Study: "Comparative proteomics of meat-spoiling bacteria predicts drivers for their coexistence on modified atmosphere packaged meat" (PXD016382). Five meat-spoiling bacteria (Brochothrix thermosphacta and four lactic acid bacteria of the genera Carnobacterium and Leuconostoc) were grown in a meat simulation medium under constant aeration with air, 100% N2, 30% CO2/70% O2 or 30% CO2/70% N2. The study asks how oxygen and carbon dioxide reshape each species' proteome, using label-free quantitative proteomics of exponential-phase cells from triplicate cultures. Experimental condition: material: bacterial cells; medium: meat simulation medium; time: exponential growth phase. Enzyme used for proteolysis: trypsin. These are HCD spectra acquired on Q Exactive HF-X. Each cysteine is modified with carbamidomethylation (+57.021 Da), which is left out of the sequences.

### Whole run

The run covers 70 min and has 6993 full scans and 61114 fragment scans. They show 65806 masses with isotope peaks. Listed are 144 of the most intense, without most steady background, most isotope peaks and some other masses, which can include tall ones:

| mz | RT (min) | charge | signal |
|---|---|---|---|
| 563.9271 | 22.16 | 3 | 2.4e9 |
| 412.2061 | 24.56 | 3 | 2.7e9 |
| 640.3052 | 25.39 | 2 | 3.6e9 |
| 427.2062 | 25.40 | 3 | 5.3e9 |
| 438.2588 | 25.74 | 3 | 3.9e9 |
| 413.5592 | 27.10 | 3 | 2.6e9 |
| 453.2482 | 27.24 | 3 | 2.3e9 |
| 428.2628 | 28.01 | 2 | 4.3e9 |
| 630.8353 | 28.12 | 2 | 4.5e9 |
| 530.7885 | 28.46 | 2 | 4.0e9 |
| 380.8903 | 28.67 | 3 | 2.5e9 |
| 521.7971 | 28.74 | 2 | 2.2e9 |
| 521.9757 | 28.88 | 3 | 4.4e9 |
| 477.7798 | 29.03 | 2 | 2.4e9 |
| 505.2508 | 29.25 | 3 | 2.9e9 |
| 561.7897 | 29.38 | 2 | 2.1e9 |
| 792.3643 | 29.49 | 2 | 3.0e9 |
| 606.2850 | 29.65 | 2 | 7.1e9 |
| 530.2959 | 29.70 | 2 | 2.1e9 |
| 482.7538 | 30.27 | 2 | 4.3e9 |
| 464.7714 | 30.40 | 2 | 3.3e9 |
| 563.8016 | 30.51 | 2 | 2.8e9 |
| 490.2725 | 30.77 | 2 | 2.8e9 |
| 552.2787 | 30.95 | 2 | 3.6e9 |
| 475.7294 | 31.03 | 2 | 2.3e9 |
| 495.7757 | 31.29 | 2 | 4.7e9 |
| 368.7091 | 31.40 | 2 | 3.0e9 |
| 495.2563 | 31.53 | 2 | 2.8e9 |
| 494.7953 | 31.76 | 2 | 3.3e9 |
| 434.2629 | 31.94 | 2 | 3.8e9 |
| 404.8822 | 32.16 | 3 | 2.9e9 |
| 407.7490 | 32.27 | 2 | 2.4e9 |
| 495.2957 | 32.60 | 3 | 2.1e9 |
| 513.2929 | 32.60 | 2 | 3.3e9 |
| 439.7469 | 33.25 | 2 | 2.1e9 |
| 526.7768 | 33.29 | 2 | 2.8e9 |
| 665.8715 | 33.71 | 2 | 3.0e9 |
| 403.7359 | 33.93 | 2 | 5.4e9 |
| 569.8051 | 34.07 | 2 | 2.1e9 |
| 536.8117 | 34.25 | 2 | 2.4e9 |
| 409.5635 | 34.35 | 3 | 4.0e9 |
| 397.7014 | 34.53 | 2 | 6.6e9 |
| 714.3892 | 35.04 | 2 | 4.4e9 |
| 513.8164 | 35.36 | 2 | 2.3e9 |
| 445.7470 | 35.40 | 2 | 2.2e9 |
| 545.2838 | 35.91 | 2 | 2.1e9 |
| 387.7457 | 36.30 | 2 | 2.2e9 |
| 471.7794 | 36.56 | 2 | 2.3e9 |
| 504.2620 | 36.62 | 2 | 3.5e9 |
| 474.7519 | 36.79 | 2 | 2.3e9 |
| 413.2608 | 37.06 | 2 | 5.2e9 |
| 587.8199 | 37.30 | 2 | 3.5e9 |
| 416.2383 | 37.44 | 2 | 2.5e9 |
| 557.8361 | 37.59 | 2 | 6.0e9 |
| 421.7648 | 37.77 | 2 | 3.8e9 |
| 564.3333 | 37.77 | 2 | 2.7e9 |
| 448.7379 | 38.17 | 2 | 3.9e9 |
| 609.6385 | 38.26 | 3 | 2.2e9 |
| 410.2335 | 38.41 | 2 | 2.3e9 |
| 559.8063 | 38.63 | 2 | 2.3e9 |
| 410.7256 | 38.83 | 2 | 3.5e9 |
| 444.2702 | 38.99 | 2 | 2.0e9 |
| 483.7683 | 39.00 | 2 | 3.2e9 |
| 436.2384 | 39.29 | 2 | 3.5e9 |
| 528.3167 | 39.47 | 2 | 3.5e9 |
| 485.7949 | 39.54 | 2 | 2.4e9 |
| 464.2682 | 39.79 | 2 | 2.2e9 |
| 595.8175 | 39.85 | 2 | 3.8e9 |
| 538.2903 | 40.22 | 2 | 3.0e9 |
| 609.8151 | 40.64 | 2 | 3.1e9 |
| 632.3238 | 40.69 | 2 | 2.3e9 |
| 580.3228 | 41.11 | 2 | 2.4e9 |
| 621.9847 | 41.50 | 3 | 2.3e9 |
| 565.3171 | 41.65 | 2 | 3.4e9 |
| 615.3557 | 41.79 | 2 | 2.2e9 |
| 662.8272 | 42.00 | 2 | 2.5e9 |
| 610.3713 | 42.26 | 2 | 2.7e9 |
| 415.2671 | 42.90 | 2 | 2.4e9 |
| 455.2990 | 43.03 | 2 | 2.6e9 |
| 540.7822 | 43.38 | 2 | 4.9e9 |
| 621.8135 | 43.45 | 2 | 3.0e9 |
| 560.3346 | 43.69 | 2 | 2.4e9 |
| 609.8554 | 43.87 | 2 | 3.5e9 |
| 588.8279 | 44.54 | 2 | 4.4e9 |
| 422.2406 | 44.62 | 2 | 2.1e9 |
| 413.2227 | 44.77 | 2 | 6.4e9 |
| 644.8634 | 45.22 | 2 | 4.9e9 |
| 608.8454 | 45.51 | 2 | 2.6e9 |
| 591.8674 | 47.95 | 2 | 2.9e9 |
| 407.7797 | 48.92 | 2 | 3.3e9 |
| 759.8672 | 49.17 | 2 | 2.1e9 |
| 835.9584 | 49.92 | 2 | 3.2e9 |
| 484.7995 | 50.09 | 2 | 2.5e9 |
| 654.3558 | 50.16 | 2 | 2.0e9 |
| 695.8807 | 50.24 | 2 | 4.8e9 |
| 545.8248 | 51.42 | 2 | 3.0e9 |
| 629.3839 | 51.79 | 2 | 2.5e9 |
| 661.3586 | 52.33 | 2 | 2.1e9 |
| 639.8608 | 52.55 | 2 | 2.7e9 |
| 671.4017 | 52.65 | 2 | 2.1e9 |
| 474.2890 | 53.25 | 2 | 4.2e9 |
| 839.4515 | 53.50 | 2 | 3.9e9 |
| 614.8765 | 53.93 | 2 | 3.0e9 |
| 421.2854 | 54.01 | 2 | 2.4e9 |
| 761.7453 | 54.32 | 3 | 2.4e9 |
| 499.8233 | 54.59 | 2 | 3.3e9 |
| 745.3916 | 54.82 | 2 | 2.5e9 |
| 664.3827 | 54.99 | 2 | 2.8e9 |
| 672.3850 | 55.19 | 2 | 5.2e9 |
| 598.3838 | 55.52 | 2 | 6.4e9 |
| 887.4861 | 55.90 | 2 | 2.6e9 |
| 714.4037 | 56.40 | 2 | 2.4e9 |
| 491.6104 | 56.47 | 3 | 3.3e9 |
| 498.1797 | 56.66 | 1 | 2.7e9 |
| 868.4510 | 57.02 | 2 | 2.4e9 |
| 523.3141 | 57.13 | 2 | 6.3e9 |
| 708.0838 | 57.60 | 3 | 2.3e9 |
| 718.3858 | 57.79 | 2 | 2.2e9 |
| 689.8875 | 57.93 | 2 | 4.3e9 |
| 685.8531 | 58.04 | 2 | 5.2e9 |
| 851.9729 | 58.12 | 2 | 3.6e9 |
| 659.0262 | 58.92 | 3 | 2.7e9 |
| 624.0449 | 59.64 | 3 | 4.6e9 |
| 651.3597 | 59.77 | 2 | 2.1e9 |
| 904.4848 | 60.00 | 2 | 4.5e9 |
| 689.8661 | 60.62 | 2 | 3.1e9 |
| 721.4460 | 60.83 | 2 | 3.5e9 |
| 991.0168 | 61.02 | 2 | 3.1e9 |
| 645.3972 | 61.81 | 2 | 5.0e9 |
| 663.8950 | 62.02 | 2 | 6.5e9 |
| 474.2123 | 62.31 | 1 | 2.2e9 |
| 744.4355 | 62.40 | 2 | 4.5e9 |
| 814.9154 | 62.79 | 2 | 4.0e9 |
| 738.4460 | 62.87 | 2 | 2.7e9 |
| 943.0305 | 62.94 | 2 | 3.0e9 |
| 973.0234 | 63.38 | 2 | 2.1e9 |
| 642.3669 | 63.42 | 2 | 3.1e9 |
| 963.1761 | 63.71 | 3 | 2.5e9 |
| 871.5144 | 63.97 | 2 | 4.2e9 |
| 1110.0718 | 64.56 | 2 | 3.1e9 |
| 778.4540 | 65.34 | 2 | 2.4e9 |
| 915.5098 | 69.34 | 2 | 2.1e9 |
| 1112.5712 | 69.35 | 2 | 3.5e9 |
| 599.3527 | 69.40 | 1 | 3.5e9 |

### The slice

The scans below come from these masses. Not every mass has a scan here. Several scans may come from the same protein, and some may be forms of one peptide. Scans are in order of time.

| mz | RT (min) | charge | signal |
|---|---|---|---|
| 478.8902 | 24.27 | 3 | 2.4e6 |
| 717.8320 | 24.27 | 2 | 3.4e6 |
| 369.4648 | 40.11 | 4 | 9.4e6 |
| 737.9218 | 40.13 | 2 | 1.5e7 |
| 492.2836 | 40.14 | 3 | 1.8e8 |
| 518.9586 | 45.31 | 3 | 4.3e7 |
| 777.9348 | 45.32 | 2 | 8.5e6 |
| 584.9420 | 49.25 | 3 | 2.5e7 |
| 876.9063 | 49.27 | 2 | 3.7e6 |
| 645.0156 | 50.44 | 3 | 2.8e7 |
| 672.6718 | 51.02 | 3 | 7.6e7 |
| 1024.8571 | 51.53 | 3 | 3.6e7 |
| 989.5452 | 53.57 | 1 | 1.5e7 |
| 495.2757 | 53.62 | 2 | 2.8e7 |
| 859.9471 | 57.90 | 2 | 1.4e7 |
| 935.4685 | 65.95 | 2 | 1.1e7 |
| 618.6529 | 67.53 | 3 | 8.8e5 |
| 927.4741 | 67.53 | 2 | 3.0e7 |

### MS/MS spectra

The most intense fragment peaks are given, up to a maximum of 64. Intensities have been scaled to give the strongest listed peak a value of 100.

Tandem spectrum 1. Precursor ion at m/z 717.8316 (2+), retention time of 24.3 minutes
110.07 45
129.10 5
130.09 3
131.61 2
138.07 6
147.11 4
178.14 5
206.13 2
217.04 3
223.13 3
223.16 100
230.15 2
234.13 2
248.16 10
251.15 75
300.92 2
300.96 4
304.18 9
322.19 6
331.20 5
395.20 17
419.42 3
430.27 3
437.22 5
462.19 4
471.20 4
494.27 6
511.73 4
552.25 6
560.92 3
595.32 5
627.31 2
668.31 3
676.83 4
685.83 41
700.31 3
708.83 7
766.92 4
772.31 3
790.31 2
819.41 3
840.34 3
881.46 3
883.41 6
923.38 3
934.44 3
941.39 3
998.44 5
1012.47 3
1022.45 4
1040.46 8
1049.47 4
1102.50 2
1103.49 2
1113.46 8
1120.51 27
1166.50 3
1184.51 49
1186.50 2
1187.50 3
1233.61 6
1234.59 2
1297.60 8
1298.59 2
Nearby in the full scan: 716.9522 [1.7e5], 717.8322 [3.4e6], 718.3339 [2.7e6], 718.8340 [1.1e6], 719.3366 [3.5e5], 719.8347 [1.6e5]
Peak annotations: {"imm H": 110.07, "y1-H2O": 129.10, "y1-NH3": 130.09, "y1": 147.11, "a2": 223.16, "y2-H2O": 230.15, "y2": 248.16, "b2": 251.15, "b3-H2O": 304.18, "b3": 322.19, "y3-CH4SO": 331.20, "y3": 395.20, "y4-CH4SO": 430.27, "b4": 437.22, "b8-H2O^2+": 462.19, "b8^2+": 471.20, "y4": 494.27, "b9-H2O^2+": 511.73, "b5": 552.25, "y5": 595.32, "p-CH4SO^2+": 685.83, "p-H2O^2+": 708.83, "y7-CH4SO": 819.41, "b7": 840.34, "y7": 883.41, "b8-H2O": 923.38, "y8-CH4SO": 934.44, "b8": 941.39, "y8": 998.44, "a9": 1012.47, "b9-H2O": 1022.45, "b9": 1040.46, "y9-CH4SO": 1049.47, "y9": 1113.46, "y10-CH4SO": 1120.51, "y10-H2O": 1166.50, "y10": 1184.51, "b10": 1187.50, "y11": 1297.60}
Peptide: HIADDCQTVM(+15.99)TK
Conf.: 99%
Source protein: 2-C-methyl-D-erythritol 2,4-cyclodiphosphate synthase (ispF, A0A2R7ZRC9)

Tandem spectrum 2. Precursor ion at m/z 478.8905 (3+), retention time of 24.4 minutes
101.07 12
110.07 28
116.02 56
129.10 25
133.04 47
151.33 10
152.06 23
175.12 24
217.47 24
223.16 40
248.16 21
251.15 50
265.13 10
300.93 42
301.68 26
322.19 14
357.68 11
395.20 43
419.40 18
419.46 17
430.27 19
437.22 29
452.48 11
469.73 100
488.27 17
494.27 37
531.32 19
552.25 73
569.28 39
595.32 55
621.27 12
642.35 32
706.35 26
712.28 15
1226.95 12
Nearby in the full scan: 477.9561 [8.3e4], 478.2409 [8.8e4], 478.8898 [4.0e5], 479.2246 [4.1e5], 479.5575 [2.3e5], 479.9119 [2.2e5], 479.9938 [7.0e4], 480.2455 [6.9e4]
Same neutral mass as scan 1, at another charge and at about the same time. Recurring here: scan 1's b2, b3, b4, b5, y2, y3, y4 and y5.
Peak annotations: {"imm Q": 101.07, "imm H": 110.07, "y1-H2O": 129.10, "imm C(cam)": 133.04, "a2": 223.16, "y2": 248.16, "b2": 251.15, "b3": 322.19, "y3": 395.20, "y4-CH4SO": 430.27, "b4": 437.22, "y4": 494.27, "y5-CH4SO": 531.32, "b5": 552.25, "y5": 595.32, "y6-NH3": 706.35, "b6": 712.28}
Peptide: HIADDCQTVM(+15.99)TK
Conf.: 99%
Source protein: 2-C-methyl-D-erythritol 2,4-cyclodiphosphate synthase (ispF, A0A2R7ZRC9)

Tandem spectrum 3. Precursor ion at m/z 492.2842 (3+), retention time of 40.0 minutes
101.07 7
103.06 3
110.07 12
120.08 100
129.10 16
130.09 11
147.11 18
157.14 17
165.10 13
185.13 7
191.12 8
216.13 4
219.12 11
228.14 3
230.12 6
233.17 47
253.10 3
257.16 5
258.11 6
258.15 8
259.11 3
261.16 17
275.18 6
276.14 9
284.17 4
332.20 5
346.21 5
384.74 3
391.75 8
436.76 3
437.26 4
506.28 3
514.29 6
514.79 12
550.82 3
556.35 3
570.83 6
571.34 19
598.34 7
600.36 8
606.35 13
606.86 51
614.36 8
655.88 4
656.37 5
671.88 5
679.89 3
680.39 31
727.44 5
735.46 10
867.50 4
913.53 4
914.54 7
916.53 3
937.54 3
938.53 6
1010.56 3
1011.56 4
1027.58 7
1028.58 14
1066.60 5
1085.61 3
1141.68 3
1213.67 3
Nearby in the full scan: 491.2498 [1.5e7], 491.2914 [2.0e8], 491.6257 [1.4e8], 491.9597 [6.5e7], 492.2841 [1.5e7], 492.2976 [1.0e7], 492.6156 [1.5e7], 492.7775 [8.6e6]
Peak annotations: {"imm Q": 101.07, "imm H": 110.07, "imm F": 120.08, "y1-H2O": 129.10, "y1-NH3": 130.09, "y1": 147.11, "b2-NH3": 259.11, "b2": 276.14, "y2": 284.17, "y7^2+": 436.76, "y9^2+": 550.82, "y10^2+": 600.36, "y11-NH3^2+": 655.88, "y6": 735.46}
Peptide: FQVLDHPLIQHK
Conf.: 99%
Source protein: Uracil phosphoribosyltransferase (upp, A0A2R7ZYI6)
Apparently also in the isolation window: IFALNSNRPLAQK, 3+, precursor 491.29. Ions: b2 261.16, y2 275.18, b3 332.20, y3 346.21, y5 556.35, y8 913.53, y9 1027.58

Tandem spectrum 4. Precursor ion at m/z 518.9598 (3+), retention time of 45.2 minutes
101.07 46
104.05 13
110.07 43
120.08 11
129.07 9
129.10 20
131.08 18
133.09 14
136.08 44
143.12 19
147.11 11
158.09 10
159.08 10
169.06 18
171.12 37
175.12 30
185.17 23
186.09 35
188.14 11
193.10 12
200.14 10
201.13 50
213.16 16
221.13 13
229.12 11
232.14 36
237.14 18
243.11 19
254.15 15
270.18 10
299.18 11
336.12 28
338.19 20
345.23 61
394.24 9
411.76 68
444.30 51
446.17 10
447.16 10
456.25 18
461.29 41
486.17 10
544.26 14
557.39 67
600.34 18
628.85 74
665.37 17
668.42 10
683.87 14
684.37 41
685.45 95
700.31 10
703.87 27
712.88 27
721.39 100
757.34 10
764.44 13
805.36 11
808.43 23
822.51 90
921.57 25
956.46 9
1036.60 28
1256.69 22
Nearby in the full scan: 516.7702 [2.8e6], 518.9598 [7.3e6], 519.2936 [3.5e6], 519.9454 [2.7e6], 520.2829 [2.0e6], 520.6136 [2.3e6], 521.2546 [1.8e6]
Peak annotations: {"imm Q": 101.07, "imm H": 110.07, "imm Y": 136.08, "a2": 143.12, "y1-NH3": 158.09, "b2": 171.12, "y1": 175.12, "internal LV-CO": 185.17, "internal GQ": 186.09, "internal LV": 213.16, "y2": 232.14, "internal VH": 237.14, "internal GQG": 243.11, "internal VLG": 270.18, "b3": 299.18, "internal GYD": 336.12, "b4-H2O": 338.19, "y3": 345.23, "y7^2+": 411.76, "y4": 444.30, "y8^2+": 461.29, "y5": 557.39, "y10^2+": 600.34, "y11^2+": 628.85, "y6-NH3": 668.42, "y12-H2O^2+": 683.87, "y12-NH3^2+": 684.37, "y6": 685.45, "y13-NH3^2+": 712.88, "y13^2+": 721.39, "y7": 822.51, "y8": 921.57, "y9": 1036.60, "y11": 1256.69}
Peptide: IGQGYDVHQLVLGR
Conf.: 99%
Source protein: 2-C-methyl-D-erythritol 2,4-cyclodiphosphate synthase (ispF, A0A2R7ZRC9)

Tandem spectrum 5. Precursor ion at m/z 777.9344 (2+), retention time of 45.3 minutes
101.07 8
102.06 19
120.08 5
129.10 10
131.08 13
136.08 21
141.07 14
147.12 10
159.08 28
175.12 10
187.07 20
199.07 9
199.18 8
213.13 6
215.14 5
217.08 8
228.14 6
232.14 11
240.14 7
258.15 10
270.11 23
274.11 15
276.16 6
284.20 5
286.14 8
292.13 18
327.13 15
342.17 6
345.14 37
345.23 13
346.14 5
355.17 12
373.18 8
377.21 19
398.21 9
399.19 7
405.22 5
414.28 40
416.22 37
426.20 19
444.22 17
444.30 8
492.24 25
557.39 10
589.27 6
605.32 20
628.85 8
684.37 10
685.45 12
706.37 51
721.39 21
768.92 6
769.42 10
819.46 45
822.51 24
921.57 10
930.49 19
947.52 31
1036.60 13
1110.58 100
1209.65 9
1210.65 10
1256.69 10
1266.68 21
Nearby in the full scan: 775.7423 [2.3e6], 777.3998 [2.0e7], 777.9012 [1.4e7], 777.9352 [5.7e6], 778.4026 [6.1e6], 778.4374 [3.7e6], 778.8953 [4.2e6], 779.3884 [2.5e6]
Same neutral mass as scan 4, at another charge and at about the same time. Shared peaks include scan 4's y5, y6, y7, y8, y9, y11, y11^2+ and y13^2+.
Peak annotations: {"imm Q": 101.07, "imm Y": 136.08, "y1": 175.12, "y2": 232.14, "y3": 345.23, "y4": 444.30, "y5": 557.39, "y11^2+": 628.85, "y12-NH3^2+": 684.37, "y6": 685.45, "y13^2+": 721.39, "p-H2O^2+": 768.92, "p-NH3^2+": 769.42, "y7": 822.51, "y8": 921.57, "y9": 1036.60, "y11": 1256.69}
Peptide: IGQGYDVHQLVLGR
Conf.: 99%
Source protein: 2-C-methyl-D-erythritol 2,4-cyclodiphosphate synthase (ispF, A0A2R7ZRC9)
Apparently also in the isolation window: ASEGVYQITLDTEK, 2+, precursor 777.40. Ions: y1 147.12, b2 159.08, y2 276.16, b4 345.14, y3 377.21, b5 444.22, y4 492.24, y5 605.32, y6 706.37, y7 819.46, y8 947.52, y9 1110.58, y10 1209.65, y11 1266.68

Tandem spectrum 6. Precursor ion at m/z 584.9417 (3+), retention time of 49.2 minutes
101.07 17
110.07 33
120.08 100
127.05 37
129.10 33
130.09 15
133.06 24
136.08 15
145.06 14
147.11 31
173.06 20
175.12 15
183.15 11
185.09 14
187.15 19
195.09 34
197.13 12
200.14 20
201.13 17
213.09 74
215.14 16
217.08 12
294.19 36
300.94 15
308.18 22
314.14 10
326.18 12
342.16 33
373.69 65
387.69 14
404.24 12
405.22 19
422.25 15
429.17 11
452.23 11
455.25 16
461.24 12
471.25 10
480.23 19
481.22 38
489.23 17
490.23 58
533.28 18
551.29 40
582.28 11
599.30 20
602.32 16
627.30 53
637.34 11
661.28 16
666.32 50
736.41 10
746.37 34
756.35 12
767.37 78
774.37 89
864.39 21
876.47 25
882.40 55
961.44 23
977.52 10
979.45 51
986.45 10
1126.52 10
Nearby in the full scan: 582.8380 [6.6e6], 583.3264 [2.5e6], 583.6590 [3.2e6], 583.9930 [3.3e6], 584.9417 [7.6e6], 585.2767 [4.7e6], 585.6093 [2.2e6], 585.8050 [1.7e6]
Peak annotations: {"imm Q": 101.07, "imm H": 110.07, "imm F": 120.08, "y1-H2O": 129.10, "y1-NH3": 130.09, "a2": 145.06, "y1": 147.11, "b2": 173.06, "internal PD-CO": 185.09, "internal GH": 195.09, "internal PD": 213.09, "internal DT": 217.08, "y2": 294.19, "internal IGH": 308.18, "internal GHF": 342.16, "b7^2+": 387.69, "y3-H2O": 404.24, "y3-NH3": 405.22, "internal PDTD": 429.17, "a5": 452.23, "internal IGHF": 455.25, "b5": 480.23, "y8-H2O^2+": 481.22, "internal GHFF": 489.23, "y8^2+": 490.23, "y4-H2O": 533.28, "y4": 551.29, "a6": 599.30, "b6": 627.30, "y5": 666.32, "a7": 746.37, "b7-H2O": 756.35, "y6": 767.37, "b7": 774.37, "y7-H2O": 864.39, "y7": 882.40, "y8-H2O": 961.44, "y8": 979.45, "b9": 986.45, "y9": 1126.52}
Peptide: GDIGHFFPDTDEQFK
Conf.: 99%
Source protein: 2-C-methyl-D-erythritol 2,4-cyclodiphosphate synthase (ispF, A0A2R7ZRC9)

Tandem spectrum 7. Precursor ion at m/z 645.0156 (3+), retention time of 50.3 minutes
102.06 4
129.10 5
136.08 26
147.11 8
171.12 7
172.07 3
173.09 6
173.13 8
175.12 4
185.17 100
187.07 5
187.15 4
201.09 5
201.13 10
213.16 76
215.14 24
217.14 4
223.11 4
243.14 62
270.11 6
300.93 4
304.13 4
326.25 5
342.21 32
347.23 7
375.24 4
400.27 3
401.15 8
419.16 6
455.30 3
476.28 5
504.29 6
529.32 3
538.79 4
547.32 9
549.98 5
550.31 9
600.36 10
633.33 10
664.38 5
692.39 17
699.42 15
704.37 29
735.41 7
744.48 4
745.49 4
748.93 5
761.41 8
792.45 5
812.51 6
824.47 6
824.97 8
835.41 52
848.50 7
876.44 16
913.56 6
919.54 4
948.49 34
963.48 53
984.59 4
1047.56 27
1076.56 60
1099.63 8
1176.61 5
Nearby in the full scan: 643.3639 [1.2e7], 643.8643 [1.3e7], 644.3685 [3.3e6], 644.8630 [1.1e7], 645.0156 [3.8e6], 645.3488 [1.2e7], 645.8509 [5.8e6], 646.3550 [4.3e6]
Peak annotations: {"a1": 102.06, "y1-H2O": 129.10, "imm Y": 136.08, "y1": 147.11, "b2": 187.07, "y3": 400.27, "b4-H2O": 419.16, "y4": 529.32, "y10^2+": 550.31, "y5": 600.36, "y13^2+": 692.39, "y6": 699.42, "y14^2+": 748.93, "y15^2+": 792.45, "y7": 812.51, "y8": 913.56, "y9": 984.59, "y10": 1099.63}
Peptide: EGYSLGNIDATIVAERPK
Conf.: 99%
Source protein: 2-C-methyl-D-erythritol 2,4-cyclodiphosphate synthase (ispF, A0A2R7ZRC9)
Apparently also in the isolation window: LEVIMAEESLR, 2+, precursor 645.35. Ions: y1 175.12, b2 243.14, b3 342.21, y3 375.24, b4 455.30, y4 504.29, y5 633.33, y6 704.37, y7 835.41, y8 948.49, y9 1047.56, y10 1176.61

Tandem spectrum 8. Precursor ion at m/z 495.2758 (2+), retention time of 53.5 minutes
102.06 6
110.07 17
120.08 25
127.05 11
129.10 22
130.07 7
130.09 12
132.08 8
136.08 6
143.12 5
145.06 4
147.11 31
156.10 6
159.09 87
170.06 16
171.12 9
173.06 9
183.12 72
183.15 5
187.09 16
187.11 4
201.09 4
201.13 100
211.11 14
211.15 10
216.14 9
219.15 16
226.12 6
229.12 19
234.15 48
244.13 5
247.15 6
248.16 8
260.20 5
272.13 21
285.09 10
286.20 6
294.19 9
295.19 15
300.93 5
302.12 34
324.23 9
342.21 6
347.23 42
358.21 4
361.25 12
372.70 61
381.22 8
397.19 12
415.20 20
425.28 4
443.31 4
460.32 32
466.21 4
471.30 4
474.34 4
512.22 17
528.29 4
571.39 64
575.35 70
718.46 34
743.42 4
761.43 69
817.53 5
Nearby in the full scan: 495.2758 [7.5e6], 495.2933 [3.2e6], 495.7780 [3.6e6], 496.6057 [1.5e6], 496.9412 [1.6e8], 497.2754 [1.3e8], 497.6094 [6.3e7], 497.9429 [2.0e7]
Peak annotations: {"a1": 102.06, "y1-H2O": 129.10, "y1-NH3": 130.09, "y1": 147.11, "imm W": 159.09, "a2": 201.13, "b2-H2O": 211.11, "y2-H2O": 216.14, "b2": 229.12, "y2": 234.15, "internal WD": 302.12, "internal DIL": 342.21, "y3": 347.23, "y6-NH3^2+": 372.70, "y6^2+": 381.22, "b3-H2O": 397.19, "b3": 415.20, "y4": 460.32, "b4-H2O": 512.22, "internal WDIL": 528.29, "y5": 575.35, "y6-H2O": 743.42, "y6": 761.43}
Peptide: EVWDILSK
Conf.: 99%
Source protein: 2-C-methyl-D-erythritol 2,4-cyclodiphosphate synthase (ispF, A0A2R7ZRC9)
Apparently also in the isolation window: GDVFPLLTK, 2+, precursor 495.29. Ions: b2 173.06, y2 248.16, b3 272.13, y3 361.25, y4 474.34, y5 571.39, y6 718.46, y7 817.53

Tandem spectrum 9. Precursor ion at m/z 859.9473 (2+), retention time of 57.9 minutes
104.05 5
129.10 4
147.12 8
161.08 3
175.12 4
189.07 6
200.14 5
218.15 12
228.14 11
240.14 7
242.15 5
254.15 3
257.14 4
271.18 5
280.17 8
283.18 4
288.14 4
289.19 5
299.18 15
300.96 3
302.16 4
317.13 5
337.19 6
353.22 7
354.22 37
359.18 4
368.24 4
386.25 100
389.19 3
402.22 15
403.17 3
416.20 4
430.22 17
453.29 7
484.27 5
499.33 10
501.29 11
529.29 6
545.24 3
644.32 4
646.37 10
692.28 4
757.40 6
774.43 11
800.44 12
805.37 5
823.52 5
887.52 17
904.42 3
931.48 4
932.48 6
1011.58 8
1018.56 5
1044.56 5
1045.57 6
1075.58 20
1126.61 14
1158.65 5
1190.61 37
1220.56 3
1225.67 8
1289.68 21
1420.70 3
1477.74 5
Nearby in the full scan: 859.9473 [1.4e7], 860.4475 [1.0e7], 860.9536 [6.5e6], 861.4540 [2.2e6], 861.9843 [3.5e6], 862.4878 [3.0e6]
Peak annotations: {"imm M": 104.05, "y1-H2O": 129.10, "y1": 147.12, "internal GM-CO": 161.08, "internal GM": 189.07, "y2-H2O": 200.14, "y2": 218.15, "internal GLG": 228.14, "internal PAA": 240.14, "b3": 242.15, "y3-H2O": 271.18, "internal GMV": 288.14, "y3": 289.19, "b4": 299.18, "internal LGM": 302.16, "internal IPAA": 353.22, "internal GLGM": 359.18, "y4-H2O": 368.24, "y4": 386.25, "internal LQM(+15.99)": 389.19, "a5": 402.22, "internal GMVD": 403.17, "b5": 430.22, "y5": 499.33, "a6": 501.29, "b6": 529.29, "b7": 644.32, "y6": 646.37, "y7-NH3": 757.40, "y7": 774.43, "y8-CH4SO": 823.52, "y8": 887.52, "y10-CH4SO": 1011.58, "y9": 1018.56, "y10": 1075.58, "y11-CH4SO": 1126.61, "y11": 1190.61, "b12": 1220.56, "y12-CH4SO": 1225.67, "y12": 1289.68, "y14": 1477.74}
Peptide: AGLGMVDGMLQM(+15.99)IPAAK
Conf.: 99%
Source protein: Uracil phosphoribosyltransferase (upp, A0A2R7ZYI6)

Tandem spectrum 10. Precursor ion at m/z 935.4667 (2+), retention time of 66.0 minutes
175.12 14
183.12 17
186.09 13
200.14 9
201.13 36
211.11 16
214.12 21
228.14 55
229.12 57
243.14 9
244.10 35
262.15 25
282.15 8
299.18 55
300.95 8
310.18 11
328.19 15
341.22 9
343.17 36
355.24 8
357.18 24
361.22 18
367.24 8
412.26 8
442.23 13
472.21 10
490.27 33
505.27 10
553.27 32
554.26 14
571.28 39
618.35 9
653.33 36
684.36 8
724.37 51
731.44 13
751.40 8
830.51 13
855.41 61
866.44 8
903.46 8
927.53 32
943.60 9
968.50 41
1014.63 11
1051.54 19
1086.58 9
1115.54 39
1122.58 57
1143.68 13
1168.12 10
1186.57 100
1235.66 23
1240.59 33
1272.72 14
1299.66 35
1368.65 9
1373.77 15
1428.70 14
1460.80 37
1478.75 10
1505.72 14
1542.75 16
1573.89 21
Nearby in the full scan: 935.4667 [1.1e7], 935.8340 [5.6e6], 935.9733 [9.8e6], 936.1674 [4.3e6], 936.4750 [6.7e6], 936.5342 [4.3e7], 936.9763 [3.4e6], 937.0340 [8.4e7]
Peak annotations: {"y1": 175.12, "a2": 201.13, "b2-H2O": 211.11, "internal VN": 214.12, "b2": 229.12, "internal EI": 243.14, "internal NE": 244.10, "y2": 262.15, "b3-H2O": 310.18, "b3": 328.19, "internal VNE": 343.17, "internal NEI": 357.18, "y3": 361.22, "b4": 442.23, "y4": 490.27, "b5-H2O": 553.27, "b5": 571.28, "y5": 653.33, "b6": 684.36, "y6": 724.37, "y7": 855.41, "y8": 968.50, "y9-CH4SO": 1051.54, "y9": 1115.54, "y10-CH4SO": 1122.58, "y10": 1186.57, "y11-CH4SO": 1235.66, "y11": 1299.66, "y12": 1428.70, "y13-CH4SO": 1478.75, "y13": 1542.75}
Peptide: EVVNEIAM(+15.99)LMAYEVSR
Conf.: 90%
Source protein: Uracil phosphoribosyltransferase (upp, A0A2R7ZYI6)

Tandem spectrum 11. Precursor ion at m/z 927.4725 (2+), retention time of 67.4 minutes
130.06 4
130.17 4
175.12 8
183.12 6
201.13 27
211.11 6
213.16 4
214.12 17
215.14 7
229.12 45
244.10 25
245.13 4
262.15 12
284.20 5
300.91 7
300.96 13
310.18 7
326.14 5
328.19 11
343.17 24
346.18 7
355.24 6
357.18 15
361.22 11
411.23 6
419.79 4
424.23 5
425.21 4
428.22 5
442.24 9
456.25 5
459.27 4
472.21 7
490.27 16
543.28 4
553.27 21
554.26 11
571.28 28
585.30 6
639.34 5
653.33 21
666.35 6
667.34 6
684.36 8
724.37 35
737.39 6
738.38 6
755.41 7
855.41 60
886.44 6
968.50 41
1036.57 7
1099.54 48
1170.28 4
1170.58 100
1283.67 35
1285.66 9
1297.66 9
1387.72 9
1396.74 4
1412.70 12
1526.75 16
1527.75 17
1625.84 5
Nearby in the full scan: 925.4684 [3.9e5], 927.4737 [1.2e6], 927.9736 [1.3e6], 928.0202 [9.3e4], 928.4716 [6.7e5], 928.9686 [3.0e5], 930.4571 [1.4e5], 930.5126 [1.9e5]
Against scan 10, the neutral mass is about 15.99 Da lighter. Shared peaks include that scan's y1, y2, y3, y4, y5, y6, y7 and y8. Moved by the same mass: that scan's y9 to 1099.54, y10 to 1170.58, y11 to 1283.67, y12 to 1412.70, y13 to 1526.75.
Peak annotations: {"y1": 175.12, "a2": 201.13, "b2-H2O": 211.11, "internal VN": 214.12, "b2": 229.12, "internal NE": 244.10, "internal ML": 245.13, "y2": 262.15, "b3-H2O": 310.18, "b3": 328.19, "internal VNE": 343.17, "internal NEI": 357.18, "y3": 361.22, "b4-H2O": 424.23, "b4-NH3": 425.21, "internal NEIA": 428.22, "b4": 442.24, "internal VNEI": 456.25, "y4": 490.27, "a5": 543.28, "b5-H2O": 553.27, "b5": 571.28, "y5": 653.33, "b6-H2O": 666.35, "b6-NH3": 667.34, "b6": 684.36, "y6": 724.37, "b7-H2O": 737.39, "b7-NH3": 738.38, "b7": 755.41, "y7": 855.41, "b8": 886.44, "y8": 968.50, "y9": 1099.54, "y10": 1170.58, "y11": 1283.67, "y12": 1412.70, "y13": 1526.75, "y13 isotope": 1527.75}
Peptide: EVVNEIAMLMAYEVSR
Conf.: 99%
Source protein: Uracil phosphoribosyltransferase (upp, A0A2R7ZYI6)

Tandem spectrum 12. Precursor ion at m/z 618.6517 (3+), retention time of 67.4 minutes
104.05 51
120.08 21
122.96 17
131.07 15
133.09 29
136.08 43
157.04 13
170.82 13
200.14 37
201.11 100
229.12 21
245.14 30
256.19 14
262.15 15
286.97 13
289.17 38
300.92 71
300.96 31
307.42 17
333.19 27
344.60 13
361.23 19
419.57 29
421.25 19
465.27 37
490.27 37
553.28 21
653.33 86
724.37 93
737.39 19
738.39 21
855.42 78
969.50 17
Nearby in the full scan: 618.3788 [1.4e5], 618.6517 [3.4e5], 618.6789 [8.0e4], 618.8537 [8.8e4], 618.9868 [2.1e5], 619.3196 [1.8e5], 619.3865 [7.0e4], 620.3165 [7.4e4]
Same neutral mass as scan 11, in a different charge state and at about the same time. Recurring here: scan 11's b2, y2, y3, y4, y5, y6 and y7.
Peak annotations: {"imm M": 104.05, "imm Y": 136.08, "b2": 229.12, "y2": 262.15, "y3": 361.23, "y4": 490.27, "b5-H2O": 553.28, "y5": 653.33, "y6": 724.37, "b7-H2O": 737.39, "y7": 855.42}
Peptide: EVVNEIAMLMAYEVSR
Conf.: 90%
Source protein: Uracil phosphoribosyltransferase (upp, A0A2R7ZYI6)

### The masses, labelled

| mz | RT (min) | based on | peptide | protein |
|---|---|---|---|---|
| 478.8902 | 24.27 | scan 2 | HIADDCQTVM(+15.99)TK | ispF |
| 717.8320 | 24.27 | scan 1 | HIADDCQTVM(+15.99)TK | ispF |
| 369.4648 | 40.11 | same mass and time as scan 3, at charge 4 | FQVLDHPLIQHK | upp |
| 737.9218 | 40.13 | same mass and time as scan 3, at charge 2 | FQVLDHPLIQHK | upp |
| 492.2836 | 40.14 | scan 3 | FQVLDHPLIQHK | upp |
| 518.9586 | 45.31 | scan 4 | IGQGYDVHQLVLGR | ispF |
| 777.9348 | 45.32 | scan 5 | IGQGYDVHQLVLGR | ispF |
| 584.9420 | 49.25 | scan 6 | GDIGHFFPDTDEQFK | ispF |
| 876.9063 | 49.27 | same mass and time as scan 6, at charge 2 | GDIGHFFPDTDEQFK | ispF |
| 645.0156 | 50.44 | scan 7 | EGYSLGNIDATIVAERPK | ispF |
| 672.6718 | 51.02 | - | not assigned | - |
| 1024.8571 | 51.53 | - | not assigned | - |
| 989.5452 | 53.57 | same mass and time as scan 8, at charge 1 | EVWDILSK | ispF |
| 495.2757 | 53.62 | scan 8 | EVWDILSK | ispF |
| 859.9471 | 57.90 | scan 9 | AGLGMVDGMLQM(+15.99)IPAAK | upp |
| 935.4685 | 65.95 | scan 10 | EVVNEIAM(+15.99)LMAYEVSR | upp |
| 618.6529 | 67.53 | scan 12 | EVVNEIAMLMAYEVSR | upp |
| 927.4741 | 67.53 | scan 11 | EVVNEIAMLMAYEVSR | upp |

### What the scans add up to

- Scans 1, 2, 4, 5, 6, 7 and 8: 5 peptides of 2-C-methyl-D-erythritol 2,4-cyclodiphosphate synthase (ispF, A0A2R7ZRC9). These scans cover residues 4-17, 56-70, 80-105 and 116-127 of its 159 residues.
- Scans 3, 9, 10, 11 and 12: 3 peptides of Uracil phosphoribosyltransferase (upp, A0A2R7ZYI6). These scans cover residues 4-15, 31-46 and 80-96 of its 209 residues.